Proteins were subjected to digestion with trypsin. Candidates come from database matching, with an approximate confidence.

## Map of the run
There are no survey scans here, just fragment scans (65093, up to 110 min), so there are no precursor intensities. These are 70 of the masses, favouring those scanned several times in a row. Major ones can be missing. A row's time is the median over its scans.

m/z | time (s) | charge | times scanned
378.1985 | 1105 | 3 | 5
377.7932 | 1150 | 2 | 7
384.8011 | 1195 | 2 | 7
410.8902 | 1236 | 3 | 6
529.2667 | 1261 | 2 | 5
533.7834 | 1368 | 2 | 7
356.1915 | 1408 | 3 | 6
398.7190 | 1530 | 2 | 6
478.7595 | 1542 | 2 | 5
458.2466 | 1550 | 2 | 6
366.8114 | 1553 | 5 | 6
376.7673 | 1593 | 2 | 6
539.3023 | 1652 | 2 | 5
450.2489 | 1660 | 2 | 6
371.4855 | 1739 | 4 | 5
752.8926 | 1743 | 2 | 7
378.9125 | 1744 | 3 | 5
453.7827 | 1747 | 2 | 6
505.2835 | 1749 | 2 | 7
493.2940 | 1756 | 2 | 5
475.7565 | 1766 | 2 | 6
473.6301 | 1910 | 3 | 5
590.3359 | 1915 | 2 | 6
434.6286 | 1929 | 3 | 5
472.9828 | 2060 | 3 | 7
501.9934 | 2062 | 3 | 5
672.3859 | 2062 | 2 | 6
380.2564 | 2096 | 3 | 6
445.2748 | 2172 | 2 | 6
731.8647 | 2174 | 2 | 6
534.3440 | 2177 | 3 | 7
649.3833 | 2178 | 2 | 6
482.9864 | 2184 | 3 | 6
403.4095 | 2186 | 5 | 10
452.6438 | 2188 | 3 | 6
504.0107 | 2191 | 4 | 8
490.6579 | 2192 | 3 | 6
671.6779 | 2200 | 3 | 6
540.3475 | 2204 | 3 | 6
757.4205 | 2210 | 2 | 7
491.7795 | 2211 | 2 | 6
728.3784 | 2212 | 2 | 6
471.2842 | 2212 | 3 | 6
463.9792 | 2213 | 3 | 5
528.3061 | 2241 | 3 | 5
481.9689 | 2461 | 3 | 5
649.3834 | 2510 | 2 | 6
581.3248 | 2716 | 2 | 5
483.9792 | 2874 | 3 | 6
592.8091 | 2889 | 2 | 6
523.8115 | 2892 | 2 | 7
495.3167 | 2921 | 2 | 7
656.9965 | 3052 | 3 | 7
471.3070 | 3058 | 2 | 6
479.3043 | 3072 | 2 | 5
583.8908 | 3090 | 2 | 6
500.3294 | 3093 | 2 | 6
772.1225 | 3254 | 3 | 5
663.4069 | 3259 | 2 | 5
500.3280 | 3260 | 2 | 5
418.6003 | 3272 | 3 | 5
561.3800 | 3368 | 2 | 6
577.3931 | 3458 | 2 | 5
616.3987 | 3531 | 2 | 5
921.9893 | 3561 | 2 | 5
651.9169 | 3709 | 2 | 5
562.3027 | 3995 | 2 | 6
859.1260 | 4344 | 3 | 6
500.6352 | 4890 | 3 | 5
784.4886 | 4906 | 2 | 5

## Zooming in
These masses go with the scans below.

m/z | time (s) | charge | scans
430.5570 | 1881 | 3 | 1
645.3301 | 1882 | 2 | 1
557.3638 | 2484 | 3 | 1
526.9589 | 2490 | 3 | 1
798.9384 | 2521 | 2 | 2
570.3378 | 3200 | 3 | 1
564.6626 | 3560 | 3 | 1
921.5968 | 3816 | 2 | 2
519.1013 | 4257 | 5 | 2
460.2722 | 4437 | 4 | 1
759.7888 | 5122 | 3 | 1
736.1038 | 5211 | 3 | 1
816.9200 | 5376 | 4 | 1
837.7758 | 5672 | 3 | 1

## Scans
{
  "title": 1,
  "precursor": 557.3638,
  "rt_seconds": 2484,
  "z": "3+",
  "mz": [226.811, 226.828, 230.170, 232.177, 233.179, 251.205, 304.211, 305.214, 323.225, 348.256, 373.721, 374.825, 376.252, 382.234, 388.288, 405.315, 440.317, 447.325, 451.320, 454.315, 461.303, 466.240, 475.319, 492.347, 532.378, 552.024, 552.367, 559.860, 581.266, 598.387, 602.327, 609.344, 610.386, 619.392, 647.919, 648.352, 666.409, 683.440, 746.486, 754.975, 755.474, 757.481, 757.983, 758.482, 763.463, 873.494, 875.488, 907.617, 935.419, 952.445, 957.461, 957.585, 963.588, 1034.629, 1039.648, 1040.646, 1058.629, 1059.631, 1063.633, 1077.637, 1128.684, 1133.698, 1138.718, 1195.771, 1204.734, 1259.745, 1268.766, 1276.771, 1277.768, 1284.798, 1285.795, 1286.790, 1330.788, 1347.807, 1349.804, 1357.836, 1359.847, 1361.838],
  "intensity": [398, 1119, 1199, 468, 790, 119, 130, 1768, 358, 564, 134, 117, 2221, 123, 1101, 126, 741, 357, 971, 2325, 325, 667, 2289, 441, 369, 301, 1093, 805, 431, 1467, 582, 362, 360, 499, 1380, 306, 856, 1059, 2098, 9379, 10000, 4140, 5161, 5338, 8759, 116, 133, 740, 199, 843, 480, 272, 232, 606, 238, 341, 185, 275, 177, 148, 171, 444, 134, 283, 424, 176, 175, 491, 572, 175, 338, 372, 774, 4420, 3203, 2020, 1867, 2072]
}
Fragment ions:
| m/z | ion |
|---|---|
| 451.320 | y1 +K(tmtpro) |
| 552.367 | y2 +T |
| 666.409 | y3 +N |
| 763.463 | y4 +P |
| 382.234 | y4^2 |
| 1195.771 | y5 +K(tmtpro) |
| 598.387 | y5^2 |
| 647.919 | y6^2 +V |
| 376.252 | b1 +(tmtpro)-A |
| 475.319 | b2 +V |
| 907.617 | b3 +K(tmtpro) |
| 454.315 | b3^2 |
| 559.860 | b5^2 +PN |
| 610.386 | b6^2 +T |
| 373.721 | y4-NH3^2 |
| 348.256 | a1 |
| 447.325 | a2 |
| 305.214 | intact tag |
Sequences that fit:
1) (tmtpro)-AVK(tmtpro)PNTK(tmtpro): 99%

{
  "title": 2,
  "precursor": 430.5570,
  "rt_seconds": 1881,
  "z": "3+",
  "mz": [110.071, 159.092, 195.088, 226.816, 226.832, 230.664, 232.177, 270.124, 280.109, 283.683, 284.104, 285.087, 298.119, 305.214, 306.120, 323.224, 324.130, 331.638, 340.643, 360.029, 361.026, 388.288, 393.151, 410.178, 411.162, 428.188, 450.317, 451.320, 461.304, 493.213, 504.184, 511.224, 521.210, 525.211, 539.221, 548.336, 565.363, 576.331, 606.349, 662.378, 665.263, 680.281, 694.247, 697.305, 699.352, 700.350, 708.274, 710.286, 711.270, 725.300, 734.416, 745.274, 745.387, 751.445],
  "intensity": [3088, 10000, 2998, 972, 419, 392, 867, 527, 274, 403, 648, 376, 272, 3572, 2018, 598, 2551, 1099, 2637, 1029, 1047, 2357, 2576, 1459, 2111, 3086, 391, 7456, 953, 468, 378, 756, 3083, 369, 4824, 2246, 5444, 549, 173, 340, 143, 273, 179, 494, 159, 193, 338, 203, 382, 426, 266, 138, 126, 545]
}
Fragment ions:
| m/z | ion |
|---|---|
| 451.320 | y1 +K(tmtpro) |
| 565.363 | y2 +N |
| 751.445 | y3 +W |
| 195.088 | b2 +HG |
| 324.130 | b3 +E |
| 411.162 | b4 +S |
| 539.221 | b5 +Q |
| 725.300 | b6 +W |
| 548.336 | y2-NH3 |
| 734.416 | y3-NH3 |
| 306.120 | b3-H2O |
| 393.151 | b4-H2O |
| 521.210 | b5-H2O |
| 708.274 | b6-NH3 |
| 511.224 | a5 |
| 697.305 | a6 |
| 110.071 | imm H |
| 159.092 | imm W |
| 305.214 | intact tag |
Sequences that fit:
1) HGESQWNK(tmtpro): 99%

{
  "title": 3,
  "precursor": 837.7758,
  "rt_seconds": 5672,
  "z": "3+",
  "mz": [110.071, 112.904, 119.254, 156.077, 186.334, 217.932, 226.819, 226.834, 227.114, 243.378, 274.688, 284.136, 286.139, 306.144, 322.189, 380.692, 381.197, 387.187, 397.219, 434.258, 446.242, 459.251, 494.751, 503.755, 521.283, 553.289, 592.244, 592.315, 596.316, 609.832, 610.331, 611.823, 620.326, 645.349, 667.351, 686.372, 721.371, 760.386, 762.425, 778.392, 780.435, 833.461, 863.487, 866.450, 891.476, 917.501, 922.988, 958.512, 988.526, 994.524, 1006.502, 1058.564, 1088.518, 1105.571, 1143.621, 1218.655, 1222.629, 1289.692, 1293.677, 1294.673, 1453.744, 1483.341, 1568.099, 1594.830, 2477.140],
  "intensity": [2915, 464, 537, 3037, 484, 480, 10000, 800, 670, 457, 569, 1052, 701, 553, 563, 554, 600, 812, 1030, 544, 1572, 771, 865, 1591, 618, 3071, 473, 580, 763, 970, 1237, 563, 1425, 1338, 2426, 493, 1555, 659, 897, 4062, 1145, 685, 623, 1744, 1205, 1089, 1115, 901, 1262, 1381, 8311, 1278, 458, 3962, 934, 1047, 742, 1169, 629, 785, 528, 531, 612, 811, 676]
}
Fragment ions:
| m/z | ion |
|---|---|
| 156.077 | y1 +H |
| 227.114 | y2 +A |
| 284.136 | y3 +G |
| 397.219 | y4 +L |
| 596.316 | y6 +AQ |
| 667.351 | y7 +A |
| 780.435 | y8 +I |
| 917.501 | y9 +H |
| 459.251 | y9^2 |
| 988.526 | y10 +A |
| 1222.629 | y12 +YA |
| 611.823 | y12^2 |
| 1293.677 | y13 +A |
| 434.258 | b1 +(tmtpro)-E |
| 620.326 | b3 +GE |
| 721.371 | b4 +T |
| 778.392 | b5 +G |
| 891.476 | b6 +I |
| 1006.502 | b7 +D |
| 1105.571 | b8 +V |
| 1218.655 | b9 +I |
| 1289.692 | b10 +A |
| 1594.830 | b13 +YAA |
| 866.450 | b14^2 +H |
| 922.988 | b15^2 +I |
| 958.512 | b16^2 +A |
| 760.386 | b5-H2O |
| 286.139 | int GID |
| 306.144 | int AYA |
| 322.189 | int AHI |
| 387.187 | int TGID |
| 110.071 | imm H |
| 1294.673 | y13 13C |
Sequences that fit:
1) (tmtpro)-EGETGIDVIAYAAHIAAQLGAH: 99%

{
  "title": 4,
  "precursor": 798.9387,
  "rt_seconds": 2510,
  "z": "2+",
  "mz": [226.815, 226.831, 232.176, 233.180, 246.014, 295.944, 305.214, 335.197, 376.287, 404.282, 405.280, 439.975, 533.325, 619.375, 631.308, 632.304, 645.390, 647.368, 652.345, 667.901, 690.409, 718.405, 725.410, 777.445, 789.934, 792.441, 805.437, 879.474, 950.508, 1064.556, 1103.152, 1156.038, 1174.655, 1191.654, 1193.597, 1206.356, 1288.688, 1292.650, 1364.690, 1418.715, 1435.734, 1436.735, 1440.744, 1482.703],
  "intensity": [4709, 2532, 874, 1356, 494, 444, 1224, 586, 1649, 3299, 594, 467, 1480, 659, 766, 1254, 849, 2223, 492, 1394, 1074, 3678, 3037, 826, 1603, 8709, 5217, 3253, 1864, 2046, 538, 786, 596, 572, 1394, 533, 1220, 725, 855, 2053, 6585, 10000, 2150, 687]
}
Fragment ions:
| m/z | ion |
|---|---|
| 792.441 | y4 |
| 879.474 | y5 +S |
| 950.508 | y6 +A |
| 1064.556 | y7 +N |
| 1193.597 | y8 +E |
| 404.282 | b1 +(tmtpro)-V |
| 533.325 | b2 +E |
| 647.368 | b3 +N |
| 718.405 | b4 +A |
| 805.437 | b5 +S |
| 667.901 | b7^2 +PK(tmtpro) |
| 725.410 | b8^2 +D |
| 376.287 | a1 |
| 619.375 | a3 |
| 690.409 | a4 |
| 777.445 | a5 |
| 789.934 | precursor-H2O^2 |
| 645.390 | int PK(tmtpro)D |
| 305.214 | intact tag |
Sequences that fit:
1) (tmtpro)-VENASPK(tmtpro)DE: 99%

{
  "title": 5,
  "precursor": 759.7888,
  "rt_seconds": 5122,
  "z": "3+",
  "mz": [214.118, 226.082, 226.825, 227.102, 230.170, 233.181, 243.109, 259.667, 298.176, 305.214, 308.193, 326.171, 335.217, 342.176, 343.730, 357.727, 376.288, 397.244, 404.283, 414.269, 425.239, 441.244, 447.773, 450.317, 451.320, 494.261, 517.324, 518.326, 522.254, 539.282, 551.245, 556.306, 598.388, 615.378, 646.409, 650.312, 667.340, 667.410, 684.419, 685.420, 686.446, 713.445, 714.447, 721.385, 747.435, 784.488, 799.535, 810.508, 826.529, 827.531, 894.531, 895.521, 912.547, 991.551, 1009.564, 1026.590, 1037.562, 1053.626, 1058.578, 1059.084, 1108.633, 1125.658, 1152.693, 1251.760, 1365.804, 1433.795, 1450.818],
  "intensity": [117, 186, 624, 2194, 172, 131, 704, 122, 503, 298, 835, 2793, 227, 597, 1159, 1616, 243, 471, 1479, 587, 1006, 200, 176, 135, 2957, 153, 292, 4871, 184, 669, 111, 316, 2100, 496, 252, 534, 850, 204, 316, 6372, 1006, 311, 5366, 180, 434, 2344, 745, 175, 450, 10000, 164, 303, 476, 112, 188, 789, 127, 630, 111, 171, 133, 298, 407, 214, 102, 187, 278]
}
Fragment ions:
| m/z | ion |
|---|---|
| 451.320 | y1 +K(tmtpro) |
| 598.388 | y2 +F |
| 685.420 | y3 +S |
| 784.488 | y4 +V |
| 912.547 | y5 +Q |
| 1026.590 | y6 +N |
| 1125.658 | y7 +V |
| 1450.818 | y10 +PEV |
| 404.283 | b1 +(tmtpro)-V |
| 518.326 | b2 +N |
| 615.378 | b3 +P |
| 714.447 | b4 +V |
| 827.531 | b5 +I |
| 1053.626 | b7 +PE |
| 1152.693 | b8 +V |
| 1251.760 | b9 +V |
| 1365.804 | b10 +N |
| 667.410 | y3-H2O |
| 894.531 | y5-H2O |
| 895.521 | y5-NH3 |
| 447.773 | y5-H2O^2 |
| 1009.564 | y6-NH3 |
| 1108.633 | y7-NH3 |
| 1433.795 | y10-NH3 |
| 810.508 | b5-NH3 |
| 376.288 | a1 |
| 799.535 | a5 |
| 214.118 | int VN |
| 227.102 | int PE |
| 243.109 | int NQ |
| 326.171 | int PEV |
| 342.176 | int VNQ |
| 425.239 | int PEVV |
| 441.244 | int VVNQ |
| 539.282 | int PEVVN |
| 667.340 | int PEVVNQ |
| 305.214 | intact tag |
Sequences that fit:
1) (tmtpro)-VNPVIPEVVNQVSFK(tmtpro): 99%

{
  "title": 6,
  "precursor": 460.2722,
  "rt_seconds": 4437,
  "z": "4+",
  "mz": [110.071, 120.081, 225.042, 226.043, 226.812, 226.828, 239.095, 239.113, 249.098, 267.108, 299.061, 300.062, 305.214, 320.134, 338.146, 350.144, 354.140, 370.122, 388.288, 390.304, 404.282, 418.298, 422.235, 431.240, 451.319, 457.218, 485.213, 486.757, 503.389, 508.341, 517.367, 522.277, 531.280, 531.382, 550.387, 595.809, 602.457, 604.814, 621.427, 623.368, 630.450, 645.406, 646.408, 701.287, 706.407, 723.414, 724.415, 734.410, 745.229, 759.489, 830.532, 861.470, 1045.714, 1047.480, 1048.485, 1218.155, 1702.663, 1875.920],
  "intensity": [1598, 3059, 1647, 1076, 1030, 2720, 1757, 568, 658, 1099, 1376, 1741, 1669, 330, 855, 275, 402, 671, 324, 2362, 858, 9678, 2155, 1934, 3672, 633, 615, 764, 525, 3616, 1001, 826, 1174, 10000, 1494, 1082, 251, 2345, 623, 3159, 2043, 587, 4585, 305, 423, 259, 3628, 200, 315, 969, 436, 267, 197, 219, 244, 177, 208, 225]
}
Fragment ions:
| m/z | ion |
|---|---|
| 451.319 | y1 +K(tmtpro) |
| 508.341 | y2 +G |
| 623.368 | y3 +N(deam) |
| 724.415 | y4 +T |
| 861.470 | y5 +H |
| 431.240 | y5^2 |
| 531.280 | y7^2 +AE |
| 604.814 | y8^2 +F |
| 418.298 | b1 +(tmtpro)-I |
| 531.382 | b2 +L |
| 630.450 | b3 +V |
| 706.407 | y4-H2O |
| 422.235 | y5-H2O^2 |
| 486.757 | y6-H2O^2 |
| 522.277 | y7-H2O^2 |
| 595.809 | y8-H2O^2 |
| 390.304 | a1 |
| 503.389 | a2 |
| 602.457 | a3 |
| 239.113 | int HT |
| 249.098 | int EH-H2O |
| 267.108 | int EH |
| 320.134 | int AEH-H2O |
| 338.146 | int AEH |
| 354.140 | int HTN(deam) |
| 485.213 | int FAEH |
| 110.071 | imm H |
| 120.081 | imm F |
| 305.214 | intact tag |
Sequences that fit:
1) (tmtpro)-ILVFAEHTN(deam)GK(tmtpro): 99%

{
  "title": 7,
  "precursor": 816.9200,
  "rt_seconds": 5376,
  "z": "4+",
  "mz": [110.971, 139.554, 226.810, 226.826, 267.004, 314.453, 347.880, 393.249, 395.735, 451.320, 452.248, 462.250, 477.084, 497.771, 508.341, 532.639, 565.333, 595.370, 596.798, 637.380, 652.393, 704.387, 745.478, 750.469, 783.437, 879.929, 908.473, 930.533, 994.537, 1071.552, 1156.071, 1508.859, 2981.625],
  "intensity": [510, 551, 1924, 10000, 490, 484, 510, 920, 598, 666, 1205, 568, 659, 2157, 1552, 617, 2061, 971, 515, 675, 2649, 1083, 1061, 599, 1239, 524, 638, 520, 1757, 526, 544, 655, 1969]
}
Fragment ions:
| m/z | ion |
|---|---|
| 451.320 | y1 +K(tmtpro) |
| 508.341 | y2 +G |
| 595.370 | y3 +S |
| 652.393 | y4 +G |
| 783.437 | y5 +M |
| 452.248 | b1 +(tmtpro)-M(ox) |
| 565.333 | b2 +I |
| 994.537 | b6 |
| 462.250 | y7-H2O^2 |
| 930.533 | b6-CH4SO |
| 393.249 | int PPVV |
Sequences that fit:
1) (tmtpro)-M(ox)IPFNAPPVVGTELDYMQSAMGSGK(tmtpro): 90%

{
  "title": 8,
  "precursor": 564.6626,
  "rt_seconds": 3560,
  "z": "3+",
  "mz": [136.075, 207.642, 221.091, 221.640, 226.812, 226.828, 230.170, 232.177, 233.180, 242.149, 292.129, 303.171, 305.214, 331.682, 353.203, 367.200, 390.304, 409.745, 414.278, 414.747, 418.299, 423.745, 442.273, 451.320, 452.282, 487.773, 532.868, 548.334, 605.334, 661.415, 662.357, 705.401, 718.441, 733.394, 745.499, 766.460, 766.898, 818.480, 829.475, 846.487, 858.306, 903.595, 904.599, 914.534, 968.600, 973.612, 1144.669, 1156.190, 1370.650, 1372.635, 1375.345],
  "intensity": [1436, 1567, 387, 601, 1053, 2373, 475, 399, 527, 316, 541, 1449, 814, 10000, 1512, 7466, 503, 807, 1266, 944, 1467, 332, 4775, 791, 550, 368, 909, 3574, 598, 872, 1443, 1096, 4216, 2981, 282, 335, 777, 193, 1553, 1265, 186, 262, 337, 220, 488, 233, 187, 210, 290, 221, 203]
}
Fragment ions:
| m/z | ion |
|---|---|
| 451.320 | y1 +K(tmtpro) |
| 548.334 | y2 +N(-nh3) |
| 661.415 | y3 +L |
| 718.441 | y4 +G |
| 442.273 | b1 +(tmtpro)-H |
| 221.640 | b1^2 |
| 605.334 | b2 +Y |
| 303.171 | b2^2 |
| 662.357 | b3 +G |
| 331.682 | b3^2 |
| 733.394 | b4 +A |
| 367.200 | b4^2 |
| 423.745 | b5^2 +L |
| 487.773 | b6^2 +Q |
| 829.475 | y5-NH3 |
| 414.278 | a1 |
| 705.401 | a4 |
| 846.487 | precursor^2 |
| 221.091 | int YG |
| 242.149 | int LQ |
| 292.129 | int YGA |
| 136.075 | imm Y |
| 305.214 | intact tag |
Sequences that fit:
1) (tmtpro)-HYGALQGLN(-nh3)K(tmtpro): 75%

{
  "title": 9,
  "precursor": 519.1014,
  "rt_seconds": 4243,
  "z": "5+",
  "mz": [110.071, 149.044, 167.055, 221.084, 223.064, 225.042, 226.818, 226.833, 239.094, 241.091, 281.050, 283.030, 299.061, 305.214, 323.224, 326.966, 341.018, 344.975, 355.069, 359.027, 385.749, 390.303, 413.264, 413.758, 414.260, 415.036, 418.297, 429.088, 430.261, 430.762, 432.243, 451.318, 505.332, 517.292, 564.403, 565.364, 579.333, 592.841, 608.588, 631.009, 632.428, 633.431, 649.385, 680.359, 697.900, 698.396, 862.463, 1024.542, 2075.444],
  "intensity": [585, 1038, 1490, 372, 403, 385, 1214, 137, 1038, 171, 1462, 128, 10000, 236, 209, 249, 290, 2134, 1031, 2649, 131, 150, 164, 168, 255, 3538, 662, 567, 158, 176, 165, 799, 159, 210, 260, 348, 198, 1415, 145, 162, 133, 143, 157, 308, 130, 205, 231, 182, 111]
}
Fragment ions: no assignments
Sequences that fit: no confident match

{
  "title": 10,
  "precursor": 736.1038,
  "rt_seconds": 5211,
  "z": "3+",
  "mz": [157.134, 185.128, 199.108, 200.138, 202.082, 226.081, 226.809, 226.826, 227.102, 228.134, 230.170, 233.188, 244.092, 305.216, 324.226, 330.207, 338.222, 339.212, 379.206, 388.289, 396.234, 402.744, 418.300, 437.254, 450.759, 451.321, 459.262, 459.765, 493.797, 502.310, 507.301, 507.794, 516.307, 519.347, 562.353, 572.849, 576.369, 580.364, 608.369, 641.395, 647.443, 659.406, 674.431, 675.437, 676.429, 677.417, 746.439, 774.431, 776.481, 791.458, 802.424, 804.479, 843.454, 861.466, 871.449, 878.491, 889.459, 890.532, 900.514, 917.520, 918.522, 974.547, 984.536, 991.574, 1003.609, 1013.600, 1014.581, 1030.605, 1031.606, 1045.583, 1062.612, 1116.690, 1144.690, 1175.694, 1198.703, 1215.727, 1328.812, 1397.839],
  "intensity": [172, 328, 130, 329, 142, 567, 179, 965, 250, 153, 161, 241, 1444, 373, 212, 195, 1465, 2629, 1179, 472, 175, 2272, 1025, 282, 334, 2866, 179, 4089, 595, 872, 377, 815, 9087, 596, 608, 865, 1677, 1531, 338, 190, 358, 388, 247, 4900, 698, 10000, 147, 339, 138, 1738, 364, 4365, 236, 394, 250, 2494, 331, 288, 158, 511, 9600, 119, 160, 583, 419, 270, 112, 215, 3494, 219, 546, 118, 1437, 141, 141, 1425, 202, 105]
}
Fragment ions:
| m/z | ion |
|---|---|
| 451.321 | y1 +K(tmtpro) |
| 580.364 | y2 +E |
| 677.417 | y3 +P |
| 339.212 | y3^2 |
| 791.458 | y4 +N |
| 396.234 | y4^2 |
| 878.491 | y5 +S |
| 991.574 | y6 +I |
| 1062.612 | y7 +A |
| 1175.694 | y8 +L |
| 418.300 | b1 +(tmtpro)-L |
| 519.347 | b2 +T |
| 576.369 | b3 +G |
| 675.437 | b4 +V |
| 804.479 | b5 +E |
| 918.522 | b6 +N |
| 1031.606 | b7 +L |
| 1144.690 | b8 +L |
| 1215.727 | b9 +A |
| 1328.812 | b10 +I |
| 562.353 | y2-H2O |
| 659.406 | y3-H2O |
| 330.207 | y3-H2O^2 |
| 774.431 | y4-NH3 |
| 861.466 | y5-NH3 |
| 974.547 | y6-NH3 |
| 1045.583 | y7-NH3 |
| 900.514 | b6-H2O |
| 1013.600 | b7-H2O |
| 1014.581 | b7-NH3 |
| 1198.703 | b9-NH3 |
| 1397.839 | b11-H2O |
| 647.443 | a4 |
| 776.481 | a5 |
| 890.532 | a6 |
| 1003.609 | a7 |
| 1116.690 | a8 |
| 157.134 | int LA-CO |
| 185.128 | int LA |
| 199.108 | int PE-CO |
| 200.138 | int NL-CO |
| 202.082 | int SN |
| 226.081 | int EN-H2O |
| 227.102 | int PE |
| 228.134 | int NL |
| 244.092 | int EN |
| 305.216 | intact tag |
Sequences that fit:
1) (tmtpro)-LTGVENLLAISNPEK(tmtpro): 99%

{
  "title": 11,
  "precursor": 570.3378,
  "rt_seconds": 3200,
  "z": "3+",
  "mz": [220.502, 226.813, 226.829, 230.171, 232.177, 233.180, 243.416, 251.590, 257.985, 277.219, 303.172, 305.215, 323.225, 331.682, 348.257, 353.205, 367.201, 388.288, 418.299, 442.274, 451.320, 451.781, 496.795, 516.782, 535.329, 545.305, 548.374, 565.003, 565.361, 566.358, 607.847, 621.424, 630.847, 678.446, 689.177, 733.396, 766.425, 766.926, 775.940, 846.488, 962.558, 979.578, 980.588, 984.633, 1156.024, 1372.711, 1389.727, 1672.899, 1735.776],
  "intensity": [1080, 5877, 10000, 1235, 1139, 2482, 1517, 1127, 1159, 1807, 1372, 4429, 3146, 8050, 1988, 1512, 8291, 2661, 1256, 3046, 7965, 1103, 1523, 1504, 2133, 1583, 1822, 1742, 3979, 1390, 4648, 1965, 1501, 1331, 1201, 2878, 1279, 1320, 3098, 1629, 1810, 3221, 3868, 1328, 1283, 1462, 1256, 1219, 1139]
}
Fragment ions:
| m/z | ion |
|---|---|
| 451.320 | y1 +K(tmtpro) |
| 565.361 | y2 +N |
| 678.446 | y3 +L |
| 442.274 | b1 +(tmtpro)-H |
| 303.172 | b2^2 +Y |
| 331.682 | b3^2 +G |
| 733.396 | b4 +A |
| 367.201 | b4^2 |
| 305.215 | intact tag |
Sequences that fit:
1) (tmtpro)-HYGALQGLNK(tmtpro): 99%

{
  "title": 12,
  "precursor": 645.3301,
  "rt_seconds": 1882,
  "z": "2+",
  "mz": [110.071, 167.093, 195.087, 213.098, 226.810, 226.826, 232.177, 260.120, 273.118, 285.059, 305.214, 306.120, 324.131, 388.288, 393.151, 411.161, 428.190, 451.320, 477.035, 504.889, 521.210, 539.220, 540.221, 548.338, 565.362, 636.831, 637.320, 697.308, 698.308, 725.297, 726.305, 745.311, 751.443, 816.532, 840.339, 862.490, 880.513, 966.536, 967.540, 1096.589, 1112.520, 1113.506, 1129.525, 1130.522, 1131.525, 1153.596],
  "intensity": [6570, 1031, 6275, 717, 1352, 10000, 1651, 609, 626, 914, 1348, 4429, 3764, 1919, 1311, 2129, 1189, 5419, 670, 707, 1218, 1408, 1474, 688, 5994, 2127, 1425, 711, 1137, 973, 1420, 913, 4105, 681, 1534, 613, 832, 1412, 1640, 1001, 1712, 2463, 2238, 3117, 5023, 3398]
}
Same neutral mass as scan 2, at another charge and at about the same time. Recurring here: that scan's b2, b3, b4, b5, b6, y1, y2 and y3.
Fragment ions:
| m/z | ion |
|---|---|
| 451.320 | y1 +K(tmtpro) |
| 565.362 | y2 +N |
| 751.443 | y3 +W |
| 966.536 | y5 +SQ |
| 195.087 | b2 +HG |
| 324.131 | b3 +E |
| 411.161 | b4 +S |
| 539.220 | b5 +Q |
| 725.297 | b6 +W |
| 548.338 | y2-NH3 |
| 306.120 | b3-H2O |
| 393.151 | b4-H2O |
| 521.210 | b5-H2O |
| 167.093 | a2 |
| 697.308 | a6 |
| 110.071 | imm H |
| 305.214 | intact tag |
| 967.540 | y5 13C |
Sequences that fit:
1) HGESQWNK(tmtpro): 99%

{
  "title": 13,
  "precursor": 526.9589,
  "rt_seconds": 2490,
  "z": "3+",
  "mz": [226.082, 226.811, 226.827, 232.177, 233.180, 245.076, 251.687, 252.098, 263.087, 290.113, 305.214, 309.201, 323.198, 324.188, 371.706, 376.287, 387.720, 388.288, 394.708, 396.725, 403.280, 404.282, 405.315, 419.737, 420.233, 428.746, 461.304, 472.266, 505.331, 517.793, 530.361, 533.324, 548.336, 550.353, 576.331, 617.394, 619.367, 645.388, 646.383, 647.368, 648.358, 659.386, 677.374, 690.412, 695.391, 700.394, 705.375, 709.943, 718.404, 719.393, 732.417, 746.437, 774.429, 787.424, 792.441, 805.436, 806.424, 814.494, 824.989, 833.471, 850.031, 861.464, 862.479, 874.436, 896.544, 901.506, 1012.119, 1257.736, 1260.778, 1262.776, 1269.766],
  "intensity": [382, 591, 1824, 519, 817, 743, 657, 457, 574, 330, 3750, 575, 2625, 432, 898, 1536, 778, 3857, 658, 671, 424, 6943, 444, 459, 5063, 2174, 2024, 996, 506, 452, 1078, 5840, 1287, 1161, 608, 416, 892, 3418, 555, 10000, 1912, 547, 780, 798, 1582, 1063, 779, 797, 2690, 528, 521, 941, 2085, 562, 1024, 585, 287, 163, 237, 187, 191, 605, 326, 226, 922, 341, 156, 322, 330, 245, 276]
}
Fragment ions: no assignments
Sequences that fit: unassigned

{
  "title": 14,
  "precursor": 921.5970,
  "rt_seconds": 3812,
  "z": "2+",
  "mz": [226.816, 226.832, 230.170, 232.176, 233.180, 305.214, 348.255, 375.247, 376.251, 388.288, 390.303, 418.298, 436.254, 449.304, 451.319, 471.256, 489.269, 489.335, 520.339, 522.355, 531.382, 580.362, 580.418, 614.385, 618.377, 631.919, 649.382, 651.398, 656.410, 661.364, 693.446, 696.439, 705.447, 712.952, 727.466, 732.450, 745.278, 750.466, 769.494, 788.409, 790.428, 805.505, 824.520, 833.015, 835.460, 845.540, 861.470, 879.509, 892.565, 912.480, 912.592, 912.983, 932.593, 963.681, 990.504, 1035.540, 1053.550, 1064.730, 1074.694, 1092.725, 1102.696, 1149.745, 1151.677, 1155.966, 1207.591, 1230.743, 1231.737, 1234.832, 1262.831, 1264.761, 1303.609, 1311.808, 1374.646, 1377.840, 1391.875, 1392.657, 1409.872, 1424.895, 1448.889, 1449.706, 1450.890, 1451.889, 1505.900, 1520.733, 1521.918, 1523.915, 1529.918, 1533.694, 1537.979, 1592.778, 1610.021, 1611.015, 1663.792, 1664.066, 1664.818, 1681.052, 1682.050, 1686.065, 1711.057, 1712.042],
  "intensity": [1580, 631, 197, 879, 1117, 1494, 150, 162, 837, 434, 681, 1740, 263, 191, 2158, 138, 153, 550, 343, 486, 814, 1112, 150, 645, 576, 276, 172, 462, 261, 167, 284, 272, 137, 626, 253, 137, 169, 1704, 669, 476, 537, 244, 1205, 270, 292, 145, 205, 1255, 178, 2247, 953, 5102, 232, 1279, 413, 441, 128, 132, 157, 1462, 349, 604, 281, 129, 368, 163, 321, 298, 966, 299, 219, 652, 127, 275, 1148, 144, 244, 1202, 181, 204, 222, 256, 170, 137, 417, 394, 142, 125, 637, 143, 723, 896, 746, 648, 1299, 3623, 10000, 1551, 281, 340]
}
Fragment ions:
| m/z | ion |
|---|---|
| 451.319 | y1 +K(tmtpro) |
| 580.362 | y2 +E |
| 693.446 | y3 +I |
| 750.466 | y4 +G |
| 879.509 | y5 +E |
| 1311.808 | y6 +K(tmtpro) |
| 656.410 | y6^2 |
| 1424.895 | y7 +L |
| 712.952 | y7^2 |
| 418.298 | b1 +(tmtpro)-I |
| 531.382 | b2 +L |
| 963.681 | b3 +K(tmtpro) |
| 1092.725 | b4 +E |
| 1149.745 | b5 +G |
| 1262.831 | b6 +I |
| 631.919 | b6^2 |
| 1391.875 | b7 +E |
| 696.439 | b7^2 |
| 732.450 | y4-H2O |
| 390.303 | a1 |
| 1064.730 | a4 |
| 1234.832 | a6 |
| 912.592 | precursor-H2O^2 |
| 305.214 | intact tag |
Sequences that fit:
1) (tmtpro)-ILK(tmtpro)EGIEK(tmtpro): 99%

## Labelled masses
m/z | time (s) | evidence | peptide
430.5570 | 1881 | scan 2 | HGESQWNK(tmtpro)
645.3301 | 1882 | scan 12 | HGESQWNK(tmtpro)
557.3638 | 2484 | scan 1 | (tmtpro)-AVK(tmtpro)PNTK(tmtpro)
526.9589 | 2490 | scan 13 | unassigned
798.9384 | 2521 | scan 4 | (tmtpro)-VENASPK(tmtpro)DE
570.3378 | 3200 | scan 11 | (tmtpro)-HYGALQGLNK(tmtpro)
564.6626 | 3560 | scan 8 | (tmtpro)-HYGALQGLN(-nh3)K(tmtpro) (uncertain)
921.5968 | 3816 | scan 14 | (tmtpro)-ILK(tmtpro)EGIEK(tmtpro)
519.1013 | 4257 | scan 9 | unassigned
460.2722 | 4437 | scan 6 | (tmtpro)-ILVFAEHTN(deam)GK(tmtpro)
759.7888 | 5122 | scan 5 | (tmtpro)-VNPVIPEVVNQVSFK(tmtpro)
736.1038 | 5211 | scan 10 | (tmtpro)-LTGVENLLAISNPEK(tmtpro)
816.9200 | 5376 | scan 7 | (tmtpro)-M(ox)IPFNAPPVVGTELDYMQSAMGSGK(tmtpro)
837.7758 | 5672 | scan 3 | (tmtpro)-EGETGIDVIAYAAHIAAQLGAH